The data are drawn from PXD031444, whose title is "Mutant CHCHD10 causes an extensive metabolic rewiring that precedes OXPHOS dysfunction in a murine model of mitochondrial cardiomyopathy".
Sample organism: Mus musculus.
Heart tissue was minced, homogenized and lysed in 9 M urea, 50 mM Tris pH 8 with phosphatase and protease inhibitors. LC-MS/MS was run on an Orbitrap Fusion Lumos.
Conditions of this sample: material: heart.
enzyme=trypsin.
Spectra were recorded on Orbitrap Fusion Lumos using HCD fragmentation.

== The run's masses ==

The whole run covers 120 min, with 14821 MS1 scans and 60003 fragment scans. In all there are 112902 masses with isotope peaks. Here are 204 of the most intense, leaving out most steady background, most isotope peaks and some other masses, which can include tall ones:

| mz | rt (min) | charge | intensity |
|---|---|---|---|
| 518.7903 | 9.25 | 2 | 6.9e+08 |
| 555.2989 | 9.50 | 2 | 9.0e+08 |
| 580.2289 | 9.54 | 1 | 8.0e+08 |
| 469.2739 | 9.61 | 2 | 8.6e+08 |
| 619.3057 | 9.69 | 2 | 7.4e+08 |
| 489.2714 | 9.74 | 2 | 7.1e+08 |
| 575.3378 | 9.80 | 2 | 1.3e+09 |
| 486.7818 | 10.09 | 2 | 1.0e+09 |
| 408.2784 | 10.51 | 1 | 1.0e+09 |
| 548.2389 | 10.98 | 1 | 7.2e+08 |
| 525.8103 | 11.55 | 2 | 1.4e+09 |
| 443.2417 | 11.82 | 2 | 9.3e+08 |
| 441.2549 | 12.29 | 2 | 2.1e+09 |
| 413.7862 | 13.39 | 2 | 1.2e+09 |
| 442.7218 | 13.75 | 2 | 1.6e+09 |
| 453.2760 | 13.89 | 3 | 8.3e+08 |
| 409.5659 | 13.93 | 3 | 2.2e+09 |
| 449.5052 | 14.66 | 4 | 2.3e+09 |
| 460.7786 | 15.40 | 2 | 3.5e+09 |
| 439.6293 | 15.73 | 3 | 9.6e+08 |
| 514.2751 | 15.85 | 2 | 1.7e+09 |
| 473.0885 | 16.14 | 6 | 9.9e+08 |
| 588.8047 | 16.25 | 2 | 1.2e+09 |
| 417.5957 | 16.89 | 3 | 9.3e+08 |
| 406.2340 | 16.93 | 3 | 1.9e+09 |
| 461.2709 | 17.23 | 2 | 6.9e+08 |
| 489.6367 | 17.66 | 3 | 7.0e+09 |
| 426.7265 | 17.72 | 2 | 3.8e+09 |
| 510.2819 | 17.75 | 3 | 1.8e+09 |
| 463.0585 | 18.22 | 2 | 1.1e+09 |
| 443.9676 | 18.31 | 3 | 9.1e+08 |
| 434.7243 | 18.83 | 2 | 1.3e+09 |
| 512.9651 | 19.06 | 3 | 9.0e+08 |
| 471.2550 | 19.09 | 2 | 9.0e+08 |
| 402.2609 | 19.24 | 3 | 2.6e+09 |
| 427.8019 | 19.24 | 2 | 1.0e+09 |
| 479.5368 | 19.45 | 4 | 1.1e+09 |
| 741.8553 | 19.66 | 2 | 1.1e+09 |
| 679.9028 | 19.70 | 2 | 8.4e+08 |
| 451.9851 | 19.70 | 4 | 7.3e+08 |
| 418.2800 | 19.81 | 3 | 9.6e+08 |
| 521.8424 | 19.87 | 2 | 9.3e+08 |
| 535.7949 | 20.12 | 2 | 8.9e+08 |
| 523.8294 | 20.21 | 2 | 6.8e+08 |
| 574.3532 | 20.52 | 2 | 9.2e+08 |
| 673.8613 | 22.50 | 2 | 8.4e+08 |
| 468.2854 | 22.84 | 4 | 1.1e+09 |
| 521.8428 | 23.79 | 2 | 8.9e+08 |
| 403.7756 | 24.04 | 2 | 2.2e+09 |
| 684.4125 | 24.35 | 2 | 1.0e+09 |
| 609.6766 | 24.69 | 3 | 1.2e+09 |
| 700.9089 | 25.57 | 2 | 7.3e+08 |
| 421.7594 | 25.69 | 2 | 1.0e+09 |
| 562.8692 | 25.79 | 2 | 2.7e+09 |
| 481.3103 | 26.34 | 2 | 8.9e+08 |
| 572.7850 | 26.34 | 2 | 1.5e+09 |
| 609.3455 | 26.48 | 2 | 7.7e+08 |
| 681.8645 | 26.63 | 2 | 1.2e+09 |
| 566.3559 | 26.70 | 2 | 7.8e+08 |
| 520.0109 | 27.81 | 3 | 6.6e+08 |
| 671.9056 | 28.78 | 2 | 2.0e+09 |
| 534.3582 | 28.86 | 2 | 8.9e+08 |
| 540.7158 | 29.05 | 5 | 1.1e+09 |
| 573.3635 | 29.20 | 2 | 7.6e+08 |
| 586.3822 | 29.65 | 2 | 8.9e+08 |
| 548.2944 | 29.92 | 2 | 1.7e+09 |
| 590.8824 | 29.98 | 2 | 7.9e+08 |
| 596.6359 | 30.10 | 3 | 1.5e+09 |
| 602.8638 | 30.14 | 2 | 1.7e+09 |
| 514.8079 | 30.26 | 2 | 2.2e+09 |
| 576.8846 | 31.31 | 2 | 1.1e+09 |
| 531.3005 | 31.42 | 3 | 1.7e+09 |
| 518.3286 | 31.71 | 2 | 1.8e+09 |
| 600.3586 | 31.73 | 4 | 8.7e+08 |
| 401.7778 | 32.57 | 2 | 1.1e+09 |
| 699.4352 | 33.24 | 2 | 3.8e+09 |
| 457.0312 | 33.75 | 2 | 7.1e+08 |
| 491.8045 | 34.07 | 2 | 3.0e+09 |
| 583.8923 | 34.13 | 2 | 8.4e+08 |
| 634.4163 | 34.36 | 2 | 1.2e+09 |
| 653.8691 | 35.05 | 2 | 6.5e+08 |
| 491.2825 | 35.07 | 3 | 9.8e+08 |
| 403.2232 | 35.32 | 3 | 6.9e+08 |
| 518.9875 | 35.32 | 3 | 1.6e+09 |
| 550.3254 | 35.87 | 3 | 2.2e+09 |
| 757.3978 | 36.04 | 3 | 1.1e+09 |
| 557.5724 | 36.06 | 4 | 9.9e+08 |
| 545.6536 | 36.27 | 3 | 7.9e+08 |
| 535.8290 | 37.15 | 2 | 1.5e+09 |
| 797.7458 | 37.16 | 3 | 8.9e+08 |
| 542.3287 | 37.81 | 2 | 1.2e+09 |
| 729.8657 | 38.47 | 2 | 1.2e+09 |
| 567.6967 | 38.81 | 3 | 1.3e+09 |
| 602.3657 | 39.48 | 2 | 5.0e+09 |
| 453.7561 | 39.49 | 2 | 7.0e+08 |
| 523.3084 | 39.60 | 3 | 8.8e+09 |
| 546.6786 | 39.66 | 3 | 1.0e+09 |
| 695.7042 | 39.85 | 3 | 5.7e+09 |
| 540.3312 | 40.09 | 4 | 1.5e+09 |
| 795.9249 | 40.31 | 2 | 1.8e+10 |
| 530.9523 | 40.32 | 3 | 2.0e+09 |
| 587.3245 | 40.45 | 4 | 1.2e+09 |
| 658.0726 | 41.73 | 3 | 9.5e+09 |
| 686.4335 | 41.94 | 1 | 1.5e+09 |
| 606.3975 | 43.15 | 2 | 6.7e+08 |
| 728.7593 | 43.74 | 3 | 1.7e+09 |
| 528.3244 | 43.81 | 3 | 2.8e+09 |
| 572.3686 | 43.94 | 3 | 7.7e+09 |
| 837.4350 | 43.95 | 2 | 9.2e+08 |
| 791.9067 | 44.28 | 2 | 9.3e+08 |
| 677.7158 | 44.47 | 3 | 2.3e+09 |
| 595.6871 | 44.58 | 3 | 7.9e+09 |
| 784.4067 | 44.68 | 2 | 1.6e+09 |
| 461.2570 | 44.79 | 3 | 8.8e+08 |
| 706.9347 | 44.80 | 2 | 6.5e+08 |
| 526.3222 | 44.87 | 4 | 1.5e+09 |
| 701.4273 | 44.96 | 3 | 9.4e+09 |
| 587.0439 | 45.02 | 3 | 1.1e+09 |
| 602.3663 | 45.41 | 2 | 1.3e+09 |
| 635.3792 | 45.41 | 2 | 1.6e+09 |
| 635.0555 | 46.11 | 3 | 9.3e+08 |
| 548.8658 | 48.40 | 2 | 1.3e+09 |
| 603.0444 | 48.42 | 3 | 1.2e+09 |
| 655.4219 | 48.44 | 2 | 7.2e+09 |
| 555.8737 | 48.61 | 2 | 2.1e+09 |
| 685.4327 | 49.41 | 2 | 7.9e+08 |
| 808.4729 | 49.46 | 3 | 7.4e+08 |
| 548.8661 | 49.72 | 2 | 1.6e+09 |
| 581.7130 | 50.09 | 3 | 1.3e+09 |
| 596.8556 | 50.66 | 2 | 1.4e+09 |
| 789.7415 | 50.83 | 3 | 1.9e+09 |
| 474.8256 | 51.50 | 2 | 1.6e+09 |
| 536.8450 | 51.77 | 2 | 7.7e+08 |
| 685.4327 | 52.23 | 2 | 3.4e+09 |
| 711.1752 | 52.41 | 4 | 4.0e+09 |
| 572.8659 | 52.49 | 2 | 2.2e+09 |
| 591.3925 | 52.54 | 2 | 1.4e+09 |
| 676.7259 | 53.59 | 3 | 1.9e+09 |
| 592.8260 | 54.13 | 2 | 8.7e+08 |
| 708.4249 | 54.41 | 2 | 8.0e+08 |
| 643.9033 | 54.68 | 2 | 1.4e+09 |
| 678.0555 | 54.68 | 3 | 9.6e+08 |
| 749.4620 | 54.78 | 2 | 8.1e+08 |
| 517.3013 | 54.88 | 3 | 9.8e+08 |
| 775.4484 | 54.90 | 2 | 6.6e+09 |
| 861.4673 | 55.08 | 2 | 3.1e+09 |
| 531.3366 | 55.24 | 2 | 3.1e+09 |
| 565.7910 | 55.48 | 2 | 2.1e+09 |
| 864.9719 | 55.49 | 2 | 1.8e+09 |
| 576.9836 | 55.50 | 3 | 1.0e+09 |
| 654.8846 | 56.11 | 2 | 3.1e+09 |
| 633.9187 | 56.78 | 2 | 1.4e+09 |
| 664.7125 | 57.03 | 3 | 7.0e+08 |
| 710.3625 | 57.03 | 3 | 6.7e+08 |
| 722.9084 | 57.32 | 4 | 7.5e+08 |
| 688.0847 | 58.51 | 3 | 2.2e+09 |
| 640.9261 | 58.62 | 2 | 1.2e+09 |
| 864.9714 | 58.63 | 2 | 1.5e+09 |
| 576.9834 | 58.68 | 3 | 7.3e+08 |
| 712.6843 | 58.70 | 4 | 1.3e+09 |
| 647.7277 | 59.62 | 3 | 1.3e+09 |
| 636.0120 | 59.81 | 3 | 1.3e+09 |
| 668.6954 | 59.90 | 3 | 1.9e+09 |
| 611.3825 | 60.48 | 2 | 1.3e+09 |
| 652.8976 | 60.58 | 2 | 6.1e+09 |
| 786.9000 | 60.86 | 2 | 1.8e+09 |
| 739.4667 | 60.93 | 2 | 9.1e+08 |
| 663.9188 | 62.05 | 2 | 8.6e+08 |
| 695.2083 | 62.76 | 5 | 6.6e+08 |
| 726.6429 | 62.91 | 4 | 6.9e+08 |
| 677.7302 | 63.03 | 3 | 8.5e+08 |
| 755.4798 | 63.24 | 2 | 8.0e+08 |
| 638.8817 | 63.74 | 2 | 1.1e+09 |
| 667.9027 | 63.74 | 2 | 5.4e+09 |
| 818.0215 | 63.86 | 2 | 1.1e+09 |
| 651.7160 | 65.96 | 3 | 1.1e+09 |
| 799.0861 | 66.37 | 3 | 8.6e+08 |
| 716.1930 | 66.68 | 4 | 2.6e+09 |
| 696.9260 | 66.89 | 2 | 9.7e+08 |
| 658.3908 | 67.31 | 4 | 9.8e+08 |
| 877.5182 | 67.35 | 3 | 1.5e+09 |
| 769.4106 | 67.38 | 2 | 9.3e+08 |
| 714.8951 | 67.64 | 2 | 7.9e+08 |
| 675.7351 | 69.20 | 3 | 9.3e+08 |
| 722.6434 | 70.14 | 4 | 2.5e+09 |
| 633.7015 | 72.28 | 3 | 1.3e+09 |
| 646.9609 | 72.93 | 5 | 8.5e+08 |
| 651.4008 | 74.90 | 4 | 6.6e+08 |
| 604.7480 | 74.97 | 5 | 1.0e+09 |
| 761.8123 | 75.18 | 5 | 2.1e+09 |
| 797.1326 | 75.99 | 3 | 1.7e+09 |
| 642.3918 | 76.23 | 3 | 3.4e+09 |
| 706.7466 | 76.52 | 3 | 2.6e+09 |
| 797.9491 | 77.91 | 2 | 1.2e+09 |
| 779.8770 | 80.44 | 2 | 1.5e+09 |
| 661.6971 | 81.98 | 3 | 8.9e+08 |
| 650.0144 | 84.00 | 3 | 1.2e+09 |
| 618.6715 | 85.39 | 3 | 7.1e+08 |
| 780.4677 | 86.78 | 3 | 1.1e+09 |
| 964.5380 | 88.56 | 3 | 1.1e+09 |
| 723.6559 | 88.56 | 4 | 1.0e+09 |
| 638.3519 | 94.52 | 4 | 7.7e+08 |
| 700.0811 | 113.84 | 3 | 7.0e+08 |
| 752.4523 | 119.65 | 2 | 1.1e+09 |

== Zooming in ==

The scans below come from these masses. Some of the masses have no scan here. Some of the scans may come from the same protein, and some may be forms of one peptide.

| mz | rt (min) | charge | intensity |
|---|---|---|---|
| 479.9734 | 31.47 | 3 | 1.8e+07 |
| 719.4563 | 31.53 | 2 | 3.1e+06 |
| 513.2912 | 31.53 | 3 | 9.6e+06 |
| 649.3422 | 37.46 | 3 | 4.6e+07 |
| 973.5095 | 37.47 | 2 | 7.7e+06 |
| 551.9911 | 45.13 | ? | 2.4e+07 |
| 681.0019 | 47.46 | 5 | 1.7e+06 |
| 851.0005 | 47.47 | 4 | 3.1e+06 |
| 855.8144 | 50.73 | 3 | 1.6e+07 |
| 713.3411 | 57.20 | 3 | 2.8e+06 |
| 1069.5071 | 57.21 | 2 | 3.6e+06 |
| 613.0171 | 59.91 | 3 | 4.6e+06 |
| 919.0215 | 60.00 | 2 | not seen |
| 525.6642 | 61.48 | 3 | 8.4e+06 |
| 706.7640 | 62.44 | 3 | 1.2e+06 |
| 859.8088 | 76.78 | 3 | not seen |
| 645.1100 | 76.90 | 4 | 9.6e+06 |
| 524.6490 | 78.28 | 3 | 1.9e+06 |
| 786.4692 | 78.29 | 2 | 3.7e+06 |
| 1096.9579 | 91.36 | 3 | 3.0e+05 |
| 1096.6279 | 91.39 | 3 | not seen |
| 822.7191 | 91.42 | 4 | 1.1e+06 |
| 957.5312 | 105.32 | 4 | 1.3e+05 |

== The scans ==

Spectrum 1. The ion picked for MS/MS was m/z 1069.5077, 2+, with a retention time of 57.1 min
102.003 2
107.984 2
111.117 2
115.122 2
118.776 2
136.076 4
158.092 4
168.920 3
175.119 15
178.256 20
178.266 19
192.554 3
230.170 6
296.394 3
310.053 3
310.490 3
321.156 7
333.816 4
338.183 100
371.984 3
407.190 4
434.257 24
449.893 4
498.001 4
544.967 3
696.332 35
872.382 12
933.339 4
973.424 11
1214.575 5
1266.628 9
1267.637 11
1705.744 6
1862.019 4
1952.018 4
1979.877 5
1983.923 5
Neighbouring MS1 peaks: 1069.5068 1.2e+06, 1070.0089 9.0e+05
Interpretation: (tmtpro)-EYC(cam)DTLQLDSGVDYR [high]
Source protein: AFG1-like ATPase (Afg1l, Q3V384)
Assigned peaks:
ion	m/z
Imm-Y	136.076
y1-NH3	158.092
y1	175.119
y2-NH3	321.156
y2	338.183
b1	434.257
y6	696.332
b4	872.382
b5	973.424
b7	1214.575
y11	1266.628
y11 isotope	1267.637

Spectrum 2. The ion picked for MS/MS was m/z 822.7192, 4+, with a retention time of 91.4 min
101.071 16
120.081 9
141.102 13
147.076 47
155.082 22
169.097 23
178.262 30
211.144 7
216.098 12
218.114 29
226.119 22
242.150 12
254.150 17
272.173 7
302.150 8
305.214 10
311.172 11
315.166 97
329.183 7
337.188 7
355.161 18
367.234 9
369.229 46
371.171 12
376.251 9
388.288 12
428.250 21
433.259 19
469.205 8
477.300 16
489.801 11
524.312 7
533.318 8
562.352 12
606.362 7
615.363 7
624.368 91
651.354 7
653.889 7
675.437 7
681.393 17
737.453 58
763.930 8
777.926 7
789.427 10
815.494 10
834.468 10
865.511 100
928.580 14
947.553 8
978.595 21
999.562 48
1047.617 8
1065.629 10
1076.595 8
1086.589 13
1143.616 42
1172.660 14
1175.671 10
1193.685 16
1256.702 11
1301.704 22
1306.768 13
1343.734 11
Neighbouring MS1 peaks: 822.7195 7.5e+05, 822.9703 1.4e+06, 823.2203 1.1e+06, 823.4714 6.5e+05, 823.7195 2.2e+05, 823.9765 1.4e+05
Interpretation: (tmtpro)-ATFLQISQIPQENSAIK(tmtpro)EPGVLPAQ [high]
Source protein: 1-acyl-sn-glycerol-3-phosphate acyltransferase beta (Agpat2, Q8K3K7)
Assigned peaks:
ion	m/z
Imm-Q	101.071
Imm-F	120.081
internal PA-CO	141.102
y1	147.076
internal PG	155.082
internal PA	169.097
internal IP	211.144
internal SQ	216.098
y2	218.114
internal PQ	226.119
internal LQ	242.150
internal PGV	254.150
cleaved tag	305.214
internal QIS-H2O	311.172
y3	315.166
internal QIS	329.183
internal PQE	355.161
internal PGVL	367.234
b1	376.251
y4	428.250
internal PQEN	469.205
b2	477.300
internal K(tmtpro)E	562.352
b3-H2O	606.362
b3	624.368
internal IK(tmtpro)E	675.437
y7	681.393
b4	737.453
b5	865.511
b6	978.595
b7-H2O	1047.617
b7	1065.629
b8-H2O	1175.671
b8	1193.685
b9	1306.768

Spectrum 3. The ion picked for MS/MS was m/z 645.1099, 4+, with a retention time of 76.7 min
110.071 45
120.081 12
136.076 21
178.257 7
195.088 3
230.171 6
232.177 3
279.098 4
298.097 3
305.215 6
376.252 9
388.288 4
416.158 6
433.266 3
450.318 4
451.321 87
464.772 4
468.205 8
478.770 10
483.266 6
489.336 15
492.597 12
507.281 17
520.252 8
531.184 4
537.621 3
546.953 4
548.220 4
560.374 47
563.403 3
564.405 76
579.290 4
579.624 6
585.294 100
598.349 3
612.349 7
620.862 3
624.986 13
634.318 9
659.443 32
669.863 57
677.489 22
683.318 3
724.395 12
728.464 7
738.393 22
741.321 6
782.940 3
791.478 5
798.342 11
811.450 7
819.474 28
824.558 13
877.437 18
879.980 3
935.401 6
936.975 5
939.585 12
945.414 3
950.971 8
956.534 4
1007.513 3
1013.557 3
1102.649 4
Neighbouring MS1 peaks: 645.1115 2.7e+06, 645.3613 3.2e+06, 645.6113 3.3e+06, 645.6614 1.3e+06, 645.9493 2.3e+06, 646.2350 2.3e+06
Interpretation: (tmtpro)-ALAVC(cam)HGPLDHYDFLIK(tmtpro) [high]
Source protein: AFG1-like ATPase (Afg1l, Q3V384)
Assigned peaks:
ion	m/z
Imm-H	110.071
Imm-F	120.081
Imm-Y	136.076
internal HG	195.088
internal YD	279.098
internal C(cam)H	298.097
cleaved tag	305.215
b1	376.252
internal DHY	416.158
y1	451.321
internal AVC(cam)H	468.205
b6²⁺	478.770
b2	489.336
b11³⁺	492.597
b7²⁺	507.281
internal DHYD	531.184
b12³⁺	546.953
b3	560.374
y2	564.405
b13³⁺	585.294
b9²⁺	612.349
b14³⁺	634.318
b4	659.443
b10²⁺	669.863
y3	677.489
b11²⁺	738.393
internal PLDHYD	741.321
y10²⁺	782.940
a5	791.478
y11²⁺	811.450
b5	819.474
y4	824.558
b13²⁺	877.437
y12²⁺	879.980
y5	939.585
b14²⁺	950.971
b6	956.534
b15²⁺	1007.513
b7	1013.557
y6	1102.649

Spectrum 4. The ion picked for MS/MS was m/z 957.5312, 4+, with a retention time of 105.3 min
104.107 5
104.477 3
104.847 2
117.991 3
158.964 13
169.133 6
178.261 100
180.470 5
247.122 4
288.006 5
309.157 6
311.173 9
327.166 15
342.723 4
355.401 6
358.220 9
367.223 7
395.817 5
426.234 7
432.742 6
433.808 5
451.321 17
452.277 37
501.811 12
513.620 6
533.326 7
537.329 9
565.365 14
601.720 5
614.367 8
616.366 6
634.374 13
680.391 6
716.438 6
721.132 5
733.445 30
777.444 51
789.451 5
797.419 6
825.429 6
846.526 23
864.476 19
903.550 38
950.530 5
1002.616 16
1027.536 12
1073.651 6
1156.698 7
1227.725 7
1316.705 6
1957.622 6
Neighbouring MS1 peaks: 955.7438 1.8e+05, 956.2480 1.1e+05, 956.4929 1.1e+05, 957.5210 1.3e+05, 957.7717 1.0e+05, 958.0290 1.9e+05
Interpretation: (tmtpro)-EVTVLGVATAPTQVLSNGIPVSNFTYSPDNK(tmtpro) [fairly high]
Source protein: Lysosomal alpha-glucosidase (Gaa, P70699)
Assigned peaks:
ion	m/z
internal PTQ-H2O	309.157
internal PTQ	327.166
internal PTQV	426.234
y5²⁺	432.742
y1	451.321
b2	533.326
y2	565.365
b3-H2O	616.366
b3	634.374
y3	680.391
b4	733.445
y4	777.444
b5	846.526
y5	864.476
b6	903.550
b7	1002.616
y6	1027.536
b8	1073.651
b9-H2O	1156.698
b10-H2O	1227.725

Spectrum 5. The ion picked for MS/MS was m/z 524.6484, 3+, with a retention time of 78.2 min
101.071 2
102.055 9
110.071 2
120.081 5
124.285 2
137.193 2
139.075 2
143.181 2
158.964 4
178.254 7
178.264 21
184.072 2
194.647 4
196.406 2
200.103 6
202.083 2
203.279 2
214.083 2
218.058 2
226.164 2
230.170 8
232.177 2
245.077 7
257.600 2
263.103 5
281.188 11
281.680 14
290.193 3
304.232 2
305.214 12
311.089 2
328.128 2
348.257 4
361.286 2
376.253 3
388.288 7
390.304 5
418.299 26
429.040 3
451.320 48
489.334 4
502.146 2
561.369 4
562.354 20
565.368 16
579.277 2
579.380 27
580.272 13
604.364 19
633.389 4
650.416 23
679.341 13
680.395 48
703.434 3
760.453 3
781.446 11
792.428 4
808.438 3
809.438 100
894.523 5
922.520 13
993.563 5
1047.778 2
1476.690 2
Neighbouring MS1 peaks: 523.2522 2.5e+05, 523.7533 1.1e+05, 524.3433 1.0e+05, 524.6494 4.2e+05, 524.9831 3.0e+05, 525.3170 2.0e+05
Interpretation: (tmtpro)-LFDELAQK(tmtpro) [high]
Source protein: AFG1-like ATPase (Afg1l, Q3V384)
Assigned peaks:
ion	m/z
Imm-Q	101.071
Imm-E	102.055
Imm-F	120.081
internal AQ	200.103
y1²⁺	226.164
internal DE	245.077
internal FD	263.103
y2-NH3²⁺	281.680
y2²⁺	290.193
cleaved tag	305.214
a1	390.304
b1	418.299
y1	451.320
y2-H2O	561.369
y2-NH3	562.354
b2	565.368
y2	579.380
y3-NH3	633.389
y3	650.416
b3	680.395
a4	781.446
b4	809.438
a5	894.523
b5	922.520
b6	993.563

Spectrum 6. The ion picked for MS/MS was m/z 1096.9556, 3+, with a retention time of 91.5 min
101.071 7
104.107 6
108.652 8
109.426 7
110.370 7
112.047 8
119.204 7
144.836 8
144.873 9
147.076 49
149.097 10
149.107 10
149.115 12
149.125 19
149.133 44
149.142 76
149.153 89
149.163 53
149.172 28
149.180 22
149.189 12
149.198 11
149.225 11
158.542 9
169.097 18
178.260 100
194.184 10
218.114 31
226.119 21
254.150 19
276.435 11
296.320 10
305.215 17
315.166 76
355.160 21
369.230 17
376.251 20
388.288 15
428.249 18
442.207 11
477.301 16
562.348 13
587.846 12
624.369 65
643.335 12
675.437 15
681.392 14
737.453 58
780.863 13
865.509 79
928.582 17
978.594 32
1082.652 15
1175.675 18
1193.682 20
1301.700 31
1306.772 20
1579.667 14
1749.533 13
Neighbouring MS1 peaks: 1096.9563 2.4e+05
Interpretation: (tmtpro)-ATFLQISQIPQENSAIK(tmtpro)EPGVLPAQ with an M+1 precursor [medium]; (tmtpro)-ATFLQISQIPQEN(deam)SAIK(tmtpro)EPGVLPAQ [very low]
Source protein: 1-acyl-sn-glycerol-3-phosphate acyltransferase beta (Agpat2, Q8K3K7)
Assigned peaks (top candidate):
ion	m/z
Imm-Q	101.071
y1	147.076
y2	218.114
internal PGV	254.150
cleaved tag	305.215
y3	315.166
internal PQE	355.160
b1	376.251
y4	428.249
b2	477.301
b3	624.369
internal IK(tmtpro)E	675.437
y7	681.392
b4	737.453
b5	865.509
b6	978.594
b8-H2O	1175.675
b8	1193.682
b9	1306.772

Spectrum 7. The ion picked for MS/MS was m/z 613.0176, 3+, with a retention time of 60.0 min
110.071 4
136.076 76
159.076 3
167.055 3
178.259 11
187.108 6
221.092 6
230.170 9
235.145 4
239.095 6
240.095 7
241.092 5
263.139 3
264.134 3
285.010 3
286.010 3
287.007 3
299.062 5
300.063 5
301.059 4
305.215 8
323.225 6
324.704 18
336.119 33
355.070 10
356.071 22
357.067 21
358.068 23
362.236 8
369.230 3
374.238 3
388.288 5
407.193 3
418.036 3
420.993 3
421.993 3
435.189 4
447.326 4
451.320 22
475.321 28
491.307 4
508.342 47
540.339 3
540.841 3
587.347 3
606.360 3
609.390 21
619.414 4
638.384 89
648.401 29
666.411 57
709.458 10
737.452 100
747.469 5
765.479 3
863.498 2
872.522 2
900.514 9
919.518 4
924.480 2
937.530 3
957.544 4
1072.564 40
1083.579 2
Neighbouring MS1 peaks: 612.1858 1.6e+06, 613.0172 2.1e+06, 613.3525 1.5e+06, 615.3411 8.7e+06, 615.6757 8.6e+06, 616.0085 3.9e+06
Interpretation: (tmtpro)-GLYVYGDVGTGK(tmtpro) [high]
Source protein: AFG1-like ATPase (Afg1l, Q3V384)
Assigned peaks:
ion	m/z
Imm-Y	136.076
internal GT	159.076
internal YG	221.092
internal YV-CO	235.145
internal YV	263.139
cleaved tag	305.215
y4-H2O²⁺	324.704
internal YGD	336.119
b1	362.236
y5-H2O²⁺	374.238
internal VYGD	435.189
a2	447.326
y1	451.320
b2	475.321
y2	508.342
y3	609.390
b3	638.384
y4-H2O	648.401
y4	666.411
a4	709.458
b4	737.452
y5-H2O	747.469
y5	765.479
a5	872.522
b5	900.514
y7-H2O	919.518
y7	937.530
b6	957.544
b7	1072.564

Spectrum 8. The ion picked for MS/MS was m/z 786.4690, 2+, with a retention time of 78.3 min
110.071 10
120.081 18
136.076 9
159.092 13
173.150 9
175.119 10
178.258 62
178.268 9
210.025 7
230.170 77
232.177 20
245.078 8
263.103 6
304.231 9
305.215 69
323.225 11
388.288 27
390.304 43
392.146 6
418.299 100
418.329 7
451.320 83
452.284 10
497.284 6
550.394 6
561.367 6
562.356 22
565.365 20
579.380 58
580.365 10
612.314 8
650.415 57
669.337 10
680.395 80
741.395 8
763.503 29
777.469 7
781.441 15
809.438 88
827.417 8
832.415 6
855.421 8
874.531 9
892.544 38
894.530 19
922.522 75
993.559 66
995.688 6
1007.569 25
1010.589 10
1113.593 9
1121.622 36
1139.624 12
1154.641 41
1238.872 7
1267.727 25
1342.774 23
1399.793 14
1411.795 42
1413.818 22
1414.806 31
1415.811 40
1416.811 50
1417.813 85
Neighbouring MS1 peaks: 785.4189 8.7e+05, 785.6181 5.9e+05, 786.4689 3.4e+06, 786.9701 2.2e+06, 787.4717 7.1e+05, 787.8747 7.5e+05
The same neutral mass as scan 5, in a different charge state and at about the same time. Recurring here: that scan's b2, b3, b4, b5, b6, y1, y2 and y3.
Interpretation: (tmtpro)-LFDELAQK(tmtpro) [high]
Source protein: AFG1-like ATPase (Afg1l, Q3V384)
Assigned peaks:
ion	m/z
Imm-F	120.081
internal DE	245.078
internal FD	263.103
cleaved tag	305.215
a1	390.304
internal FDE	392.146
b1	418.299
y1	451.320
y2-H2O	561.367
y2-NH3	562.356
b2	565.365
y2	579.380
y3	650.415
b3	680.395
y4	763.503
p-H2O²⁺	777.469
a4	781.441
b4	809.438
y5-H2O	874.531
y5	892.544
a5	894.530
b5	922.522
b6	993.559
y6	1007.569
b7	1121.622
y7	1154.641

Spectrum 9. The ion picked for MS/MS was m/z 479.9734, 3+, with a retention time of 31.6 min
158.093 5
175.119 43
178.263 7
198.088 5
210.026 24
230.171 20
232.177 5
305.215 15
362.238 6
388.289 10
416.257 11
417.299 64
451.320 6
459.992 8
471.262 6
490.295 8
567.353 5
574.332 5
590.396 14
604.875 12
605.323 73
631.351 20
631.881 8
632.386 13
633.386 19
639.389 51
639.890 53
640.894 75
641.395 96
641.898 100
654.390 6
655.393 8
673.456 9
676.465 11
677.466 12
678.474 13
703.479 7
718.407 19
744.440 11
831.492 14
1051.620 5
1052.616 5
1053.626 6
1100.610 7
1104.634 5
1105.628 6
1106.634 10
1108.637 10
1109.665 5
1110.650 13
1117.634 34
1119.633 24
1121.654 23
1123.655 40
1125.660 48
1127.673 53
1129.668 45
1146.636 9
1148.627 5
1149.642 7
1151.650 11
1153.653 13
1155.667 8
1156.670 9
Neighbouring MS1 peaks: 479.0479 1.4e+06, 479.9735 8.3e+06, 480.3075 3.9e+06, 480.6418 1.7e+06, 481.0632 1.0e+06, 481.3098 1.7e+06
Interpretation: (tmtpro)-GQDLLK(tmtpro)R [high]
Source protein: Protein 4.1 (Epb41, P48193)
Assigned peaks:
ion	m/z
y1-NH3	158.093
y1	175.119
cleaved tag	305.215
b1	362.238
y4²⁺	417.299
b2	490.295
y2-NH3	590.396
b3	605.323
y3-NH3	703.479
b4	718.407
b5	831.492

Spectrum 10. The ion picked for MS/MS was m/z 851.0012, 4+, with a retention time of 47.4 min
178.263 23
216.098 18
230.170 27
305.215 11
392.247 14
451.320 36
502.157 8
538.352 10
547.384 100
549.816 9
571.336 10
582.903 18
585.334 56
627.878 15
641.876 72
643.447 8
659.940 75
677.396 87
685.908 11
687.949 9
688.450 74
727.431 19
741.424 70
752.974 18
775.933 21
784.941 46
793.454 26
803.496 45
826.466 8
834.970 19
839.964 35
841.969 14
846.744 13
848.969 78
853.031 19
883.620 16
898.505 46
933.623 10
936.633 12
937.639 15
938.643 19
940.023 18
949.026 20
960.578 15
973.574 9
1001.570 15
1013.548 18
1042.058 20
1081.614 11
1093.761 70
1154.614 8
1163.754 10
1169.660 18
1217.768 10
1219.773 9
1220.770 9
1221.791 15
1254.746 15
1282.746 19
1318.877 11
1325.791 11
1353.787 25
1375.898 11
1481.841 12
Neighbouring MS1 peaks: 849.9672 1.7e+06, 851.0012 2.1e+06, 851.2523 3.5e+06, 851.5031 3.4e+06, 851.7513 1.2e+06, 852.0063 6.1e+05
Interpretation: (tmtpro)-SPRPTSAPAIAQSQVTEGPGAPIK(tmtpro)K(tmtpro) [high]
Source protein: Protein 4.1 (Epb41, P48193)
Assigned peaks:
ion	m/z
internal QS	216.098
cleaved tag	305.215
b1	392.247
y1	451.320
y4²⁺	547.384
b8²⁺	549.816
y5²⁺	582.903
b9²⁺	585.334
b10²⁺	641.876
internal PIK(tmtpro)	643.447
y7²⁺	659.940
b11²⁺	677.396
y8²⁺	688.450
b12²⁺	741.424
y9²⁺	752.974
b13-H2O²⁺	775.933
b13²⁺	784.941
y10²⁺	803.496
b14-H2O²⁺	839.964
p-NH3⁴⁺	846.744
b14²⁺	848.969
y11²⁺	853.031
y2	883.620
b15²⁺	898.505
b16-H2O²⁺	940.023
b16²⁺	949.026
y13²⁺	960.578
a7	973.574
b7	1001.570
b17²⁺	1013.548
b18²⁺	1042.058
y4	1093.761
b21²⁺	1154.614
b9	1169.660
a10	1254.746
b10	1282.746
y7	1318.877
a11	1325.791
b11	1353.787
y8	1375.898
b12	1481.841

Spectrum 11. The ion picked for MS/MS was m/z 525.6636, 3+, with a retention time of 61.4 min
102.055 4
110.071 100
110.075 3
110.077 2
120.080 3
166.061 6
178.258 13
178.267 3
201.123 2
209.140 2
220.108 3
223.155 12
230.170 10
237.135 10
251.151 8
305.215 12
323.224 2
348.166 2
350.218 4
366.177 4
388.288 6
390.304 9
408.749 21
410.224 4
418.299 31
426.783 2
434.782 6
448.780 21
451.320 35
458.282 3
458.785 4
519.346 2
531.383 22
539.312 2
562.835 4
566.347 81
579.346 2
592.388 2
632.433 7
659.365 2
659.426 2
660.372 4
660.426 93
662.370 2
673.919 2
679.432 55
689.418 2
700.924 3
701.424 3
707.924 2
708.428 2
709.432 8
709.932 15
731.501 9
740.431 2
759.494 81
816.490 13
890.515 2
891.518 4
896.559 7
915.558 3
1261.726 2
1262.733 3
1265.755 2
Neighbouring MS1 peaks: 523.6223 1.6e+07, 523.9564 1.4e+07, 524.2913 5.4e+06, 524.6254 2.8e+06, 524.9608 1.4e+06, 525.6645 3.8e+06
Interpretation: none found

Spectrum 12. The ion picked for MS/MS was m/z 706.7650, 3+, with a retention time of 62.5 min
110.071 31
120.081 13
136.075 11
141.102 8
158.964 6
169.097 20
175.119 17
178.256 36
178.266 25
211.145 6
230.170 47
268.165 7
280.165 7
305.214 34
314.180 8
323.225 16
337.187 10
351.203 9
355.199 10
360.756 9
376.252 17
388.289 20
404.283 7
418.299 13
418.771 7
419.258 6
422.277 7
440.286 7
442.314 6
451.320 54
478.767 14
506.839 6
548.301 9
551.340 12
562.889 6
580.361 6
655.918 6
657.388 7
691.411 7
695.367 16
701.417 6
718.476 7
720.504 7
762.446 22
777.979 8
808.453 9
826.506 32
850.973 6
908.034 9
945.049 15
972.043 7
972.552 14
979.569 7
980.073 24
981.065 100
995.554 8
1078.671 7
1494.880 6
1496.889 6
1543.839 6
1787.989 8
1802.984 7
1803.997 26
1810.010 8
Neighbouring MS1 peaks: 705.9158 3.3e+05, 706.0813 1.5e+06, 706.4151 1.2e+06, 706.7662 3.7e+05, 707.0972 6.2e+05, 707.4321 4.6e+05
Interpretation: (tmtpro)-NEFLGELQK(tmtpro)K(tmtpro) [fairly high]
Source protein: Septin-11 (Septin11, Q8C1B7) (or a close relative)
Assigned peaks:
ion	m/z
Imm-F	120.081
cleaved tag	305.214
b1	419.258
y2²⁺	442.314
y1	451.320
b2	548.301
y4²⁺	562.889
y6²⁺	655.918
b3	695.367
b4	808.453

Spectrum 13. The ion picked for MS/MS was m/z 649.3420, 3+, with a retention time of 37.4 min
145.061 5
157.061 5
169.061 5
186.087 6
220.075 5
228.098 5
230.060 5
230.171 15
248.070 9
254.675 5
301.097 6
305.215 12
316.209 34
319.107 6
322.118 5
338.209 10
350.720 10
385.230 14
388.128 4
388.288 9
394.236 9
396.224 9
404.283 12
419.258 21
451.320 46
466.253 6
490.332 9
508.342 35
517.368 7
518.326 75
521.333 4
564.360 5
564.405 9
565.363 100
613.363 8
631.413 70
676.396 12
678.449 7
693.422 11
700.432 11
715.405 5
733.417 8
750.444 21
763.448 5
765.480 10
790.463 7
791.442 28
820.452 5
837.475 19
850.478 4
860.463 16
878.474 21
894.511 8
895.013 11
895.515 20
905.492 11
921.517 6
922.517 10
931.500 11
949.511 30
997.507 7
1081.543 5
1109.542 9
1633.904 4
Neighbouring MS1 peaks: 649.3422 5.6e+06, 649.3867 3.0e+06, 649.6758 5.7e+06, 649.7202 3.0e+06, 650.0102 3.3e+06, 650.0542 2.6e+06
Interpretation: (tmtpro)-NVLC(cam)SAC(cam)SGQGGK(tmtpro) [high]
Source protein: DnaJ homolog subfamily A member 2 (Dnaja2, Q9QYJ0)
Assigned peaks:
ion	m/z
internal SG	145.061
internal GQ	186.087
internal C(cam)S-CO	220.075
internal C(cam)S-H2O	230.060
internal C(cam)S	248.070
y2²⁺	254.675
internal C(cam)SA-H2O	301.097
cleaved tag	305.215
internal C(cam)SA	319.107
b1	419.258
y1	451.320
a2	490.332
y2	508.342
b2	518.326
y3	565.363
b3	631.413
y4-NH3	676.396
y4	693.422
y5-NH3	733.417
y5	750.444
a4	763.448
b4	791.442
y6-NH3	820.452
y6	837.475
a5	850.478
b5-H2O	860.463
b5	878.474
a6	921.517
b6-H2O	931.500
b6	949.511
y7	997.507
a7	1081.543
b7	1109.542

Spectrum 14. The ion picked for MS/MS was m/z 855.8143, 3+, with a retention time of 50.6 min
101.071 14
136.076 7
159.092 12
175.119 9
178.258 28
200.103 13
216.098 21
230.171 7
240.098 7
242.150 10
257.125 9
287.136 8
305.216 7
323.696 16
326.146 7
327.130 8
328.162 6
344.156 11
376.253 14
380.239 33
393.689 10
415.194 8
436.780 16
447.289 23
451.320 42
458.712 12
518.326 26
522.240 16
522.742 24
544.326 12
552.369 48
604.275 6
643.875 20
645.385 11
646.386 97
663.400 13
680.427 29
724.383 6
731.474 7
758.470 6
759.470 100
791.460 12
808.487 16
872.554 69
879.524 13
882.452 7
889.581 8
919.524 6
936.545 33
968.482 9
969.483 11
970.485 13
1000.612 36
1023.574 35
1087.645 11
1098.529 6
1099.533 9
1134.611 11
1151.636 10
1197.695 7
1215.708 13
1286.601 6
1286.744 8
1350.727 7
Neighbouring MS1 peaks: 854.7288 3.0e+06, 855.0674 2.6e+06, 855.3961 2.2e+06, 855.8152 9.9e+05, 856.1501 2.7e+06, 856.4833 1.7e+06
Interpretation: (tmtpro)-AAAQLLQSQAQQSGAQQTK(tmtpro) [high]
Source protein: Septin-11 (Septin11, Q8C1B7)
Assigned peaks:
ion	m/z
Imm-Q	101.071
internal AQ	200.103
internal QS	216.098
internal QL	242.150
internal QQ	257.125
internal SQA	287.136
cleaved tag	305.216
internal QSQ-H2O	326.146
internal QAQ	328.162
internal QSQ	344.156
b1	376.253
internal QSQA	415.194
b2	447.289
y1	451.320
b3	518.326
y2	552.369
b4	646.386
y3-NH3	663.400
y3	680.427
a5	731.474
b5	759.470
y4-NH3	791.460
y4	808.487
b6	872.554
y5	879.524
y6-NH3	919.524
y6	936.545
b7	1000.612
y7	1023.574
b8	1087.645
y8-NH3	1134.611
y8	1151.636
b9-H2O	1197.695
b9	1215.708
b10	1286.744
y10	1350.727

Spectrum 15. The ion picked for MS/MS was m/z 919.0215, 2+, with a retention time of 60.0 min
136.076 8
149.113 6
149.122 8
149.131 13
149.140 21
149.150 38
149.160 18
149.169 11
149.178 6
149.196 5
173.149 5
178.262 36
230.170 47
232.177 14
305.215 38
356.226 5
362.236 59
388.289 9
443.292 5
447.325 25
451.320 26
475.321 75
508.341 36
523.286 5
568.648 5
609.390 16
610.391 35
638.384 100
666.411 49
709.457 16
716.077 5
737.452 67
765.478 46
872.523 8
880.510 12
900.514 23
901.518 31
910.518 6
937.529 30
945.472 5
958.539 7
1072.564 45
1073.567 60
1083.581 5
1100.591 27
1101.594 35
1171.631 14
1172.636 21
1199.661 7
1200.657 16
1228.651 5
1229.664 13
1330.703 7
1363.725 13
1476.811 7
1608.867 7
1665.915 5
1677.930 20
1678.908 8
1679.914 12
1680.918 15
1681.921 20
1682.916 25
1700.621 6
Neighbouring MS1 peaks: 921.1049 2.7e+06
The same neutral mass as scan 7, in a different charge state and at about the same time. Shared peaks include scan 7's b5, b7, y1, y2, y3, y4, y5 and y7.
Interpretation: (tmtpro)-GLYVYGDVGTGK(tmtpro) [high]
Source protein: AFG1-like ATPase (Afg1l, Q3V384)
Assigned peaks:
ion	m/z
Imm-Y	136.076
cleaved tag	305.215
b1	362.236
a2	447.325
y1	451.320
b2	475.321
y2	508.341
y3	609.390
a3	610.391
b3	638.384
y4	666.411
a4	709.457
b4	737.452
y5	765.478
a5	872.523
y6	880.510
b5	900.514
y7	937.529
b7	1072.564
y8	1100.591
y8 isotope	1101.594
b8	1171.631
y9	1199.661
a9	1200.657
b9	1228.651

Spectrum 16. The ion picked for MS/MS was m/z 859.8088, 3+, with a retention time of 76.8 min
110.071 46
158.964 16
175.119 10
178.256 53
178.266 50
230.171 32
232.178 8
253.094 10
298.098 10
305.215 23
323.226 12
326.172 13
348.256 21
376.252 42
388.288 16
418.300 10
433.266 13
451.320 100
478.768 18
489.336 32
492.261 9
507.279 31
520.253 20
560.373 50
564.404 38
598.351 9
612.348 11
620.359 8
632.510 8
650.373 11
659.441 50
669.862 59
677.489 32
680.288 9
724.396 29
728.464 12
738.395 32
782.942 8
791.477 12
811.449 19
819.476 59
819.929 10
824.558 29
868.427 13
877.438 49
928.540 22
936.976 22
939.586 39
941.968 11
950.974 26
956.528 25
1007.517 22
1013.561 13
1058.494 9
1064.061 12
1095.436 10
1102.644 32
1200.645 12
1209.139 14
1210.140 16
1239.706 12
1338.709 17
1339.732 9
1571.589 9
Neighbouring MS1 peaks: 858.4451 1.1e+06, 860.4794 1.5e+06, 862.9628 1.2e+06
Same neutral mass as scan 3, in a different charge state and at about the same time. Shared peaks include that scan's y1, y2, y3, y4, y5, y6, y10²⁺ and y11²⁺.
Interpretation: (tmtpro)-ALAVC(cam)HGPLDHYDFLIK(tmtpro) [high]
Source protein: AFG1-like ATPase (Afg1l, Q3V384)
Assigned peaks:
ion	m/z
Imm-H	110.071
internal DH	253.094
internal C(cam)H	298.098
cleaved tag	305.215
internal PLD	326.172
a1	348.256
b1	376.252
y1	451.320
b6²⁺	478.768
b2	489.336
b7²⁺	507.279
b3	560.373
y2	564.404
b9²⁺	612.348
y7²⁺	620.359
b4	659.441
b10²⁺	669.862
y3	677.489
b11²⁺	738.395
y10²⁺	782.942
a5	791.477
y11²⁺	811.449
b5	819.476
b12²⁺	819.929
y4	824.558
b13-H2O²⁺	868.427
b13²⁺	877.438
a6	928.540
y5	939.586
b14-H2O²⁺	941.968
b14²⁺	950.974
b6	956.528
b15²⁺	1007.517
b7	1013.561
b16²⁺	1064.061
y6	1102.644
y7	1239.706
b10	1338.709

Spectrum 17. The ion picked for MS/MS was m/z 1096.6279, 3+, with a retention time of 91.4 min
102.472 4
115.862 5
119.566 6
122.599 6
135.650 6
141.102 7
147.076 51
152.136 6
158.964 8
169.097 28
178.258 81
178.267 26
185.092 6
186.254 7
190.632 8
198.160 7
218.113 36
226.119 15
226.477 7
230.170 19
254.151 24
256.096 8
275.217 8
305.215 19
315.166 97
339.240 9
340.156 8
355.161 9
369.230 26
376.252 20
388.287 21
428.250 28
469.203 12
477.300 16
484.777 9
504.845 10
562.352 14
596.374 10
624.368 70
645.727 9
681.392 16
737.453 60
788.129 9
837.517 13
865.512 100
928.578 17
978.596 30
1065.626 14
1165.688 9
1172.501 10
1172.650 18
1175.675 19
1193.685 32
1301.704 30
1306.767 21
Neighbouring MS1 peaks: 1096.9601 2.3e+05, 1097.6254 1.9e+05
Same neutral mass as scan 2, at another charge and at about the same time. The peaks in common include that scan's b7, b8, b9, y1, y2, y3, y4 and y7.
Interpretation: (tmtpro)-ATFLQISQIPQENSAIK(tmtpro)EPGVLPAQ [high]
Source protein: 1-acyl-sn-glycerol-3-phosphate acyltransferase beta (Agpat2, Q8K3K7)
Assigned peaks:
ion	m/z
internal PA-CO	141.102
y1	147.076
internal PA	169.097
y2	218.113
internal PQ	226.119
internal PGV	254.151
cleaved tag	305.215
y3	315.166
internal PQE	355.161
b1	376.252
y4	428.250
internal PQEN	469.203
b2	477.300
internal K(tmtpro)E	562.352
a3	596.374
b3	624.368
y7	681.392
b4	737.453
a5	837.517
b5	865.512
b6	978.596
b7	1065.626
a8	1165.688
b8-H2O	1175.675
b8	1193.685
b9	1306.767

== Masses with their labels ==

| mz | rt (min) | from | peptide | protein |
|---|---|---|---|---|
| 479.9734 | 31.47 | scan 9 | (tmtpro)-GQDLLK(tmtpro)R | Epb41 |
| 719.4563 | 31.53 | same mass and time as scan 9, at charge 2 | (tmtpro)-GQDLLK(tmtpro)R | Epb41 |
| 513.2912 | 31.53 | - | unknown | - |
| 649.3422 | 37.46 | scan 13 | (tmtpro)-NVLC(cam)SAC(cam)SGQGGK(tmtpro) | Dnaja2 |
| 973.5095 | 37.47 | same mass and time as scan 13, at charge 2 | (tmtpro)-NVLC(cam)SAC(cam)SGQGGK(tmtpro) | Dnaja2 |
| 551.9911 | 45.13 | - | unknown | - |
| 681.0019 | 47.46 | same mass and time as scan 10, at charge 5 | (tmtpro)-SPRPTSAPAIAQSQVTEGPGAPIK(tmtpro)K(tmtpro) | Epb41 |
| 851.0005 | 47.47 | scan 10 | (tmtpro)-SPRPTSAPAIAQSQVTEGPGAPIK(tmtpro)K(tmtpro) | Epb41 |
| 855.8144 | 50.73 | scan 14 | (tmtpro)-AAAQLLQSQAQQSGAQQTK(tmtpro) | Septin11 |
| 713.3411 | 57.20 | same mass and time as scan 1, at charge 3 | (tmtpro)-EYC(cam)DTLQLDSGVDYR | Afg1l |
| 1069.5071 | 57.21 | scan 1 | (tmtpro)-EYC(cam)DTLQLDSGVDYR | Afg1l |
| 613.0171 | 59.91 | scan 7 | (tmtpro)-GLYVYGDVGTGK(tmtpro) | Afg1l |
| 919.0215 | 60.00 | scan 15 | (tmtpro)-GLYVYGDVGTGK(tmtpro) | Afg1l |
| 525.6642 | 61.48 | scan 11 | unknown | - |
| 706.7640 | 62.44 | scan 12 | (tmtpro)-NEFLGELQK(tmtpro)K(tmtpro) | Septin11 (or a close relative) |
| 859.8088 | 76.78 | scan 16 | (tmtpro)-ALAVC(cam)HGPLDHYDFLIK(tmtpro) | Afg1l |
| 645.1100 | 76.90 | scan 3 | (tmtpro)-ALAVC(cam)HGPLDHYDFLIK(tmtpro) | Afg1l |
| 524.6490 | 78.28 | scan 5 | (tmtpro)-LFDELAQK(tmtpro) | Afg1l |
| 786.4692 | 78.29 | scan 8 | (tmtpro)-LFDELAQK(tmtpro) | Afg1l |
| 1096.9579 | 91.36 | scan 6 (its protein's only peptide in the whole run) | (tmtpro)-ATFLQISQIPQENSAIK(tmtpro)EPGVLPAQ with an M+1 precursor (uncertain) | Agpat2 (rests on one peptide) |
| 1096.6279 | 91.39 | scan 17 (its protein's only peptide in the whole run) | (tmtpro)-ATFLQISQIPQENSAIK(tmtpro)EPGVLPAQ | Agpat2 (rests on one peptide) |
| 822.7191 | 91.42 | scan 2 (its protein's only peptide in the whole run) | (tmtpro)-ATFLQISQIPQENSAIK(tmtpro)EPGVLPAQ | Agpat2 (rests on one peptide) |
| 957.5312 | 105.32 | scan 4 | (tmtpro)-EVTVLGVATAPTQVLSNGIPVSNFTYSPDNK(tmtpro) | Gaa |

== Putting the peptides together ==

- Scans 1, 3, 5, 7, 8, 15 and 16: 4 peptides of AFG1-like ATPase (Afg1l, Q3V384). These scans cover residues 68-84, 131-142, 270-284 and 310-317 of its 480 residues.
- Scans 9 and 10: 2 peptides of Protein 4.1 (Epb41, P48193). These scans cover residues 233-239 and 556-580 of its 858 residues.
- Scans 12 and 14: 2 peptides of Septin-11 (Septin11, Q8C1B7). These scans cover residues 328-337 and 400-418 of its 431 residues. 1 of the peptides could also come from a close relative.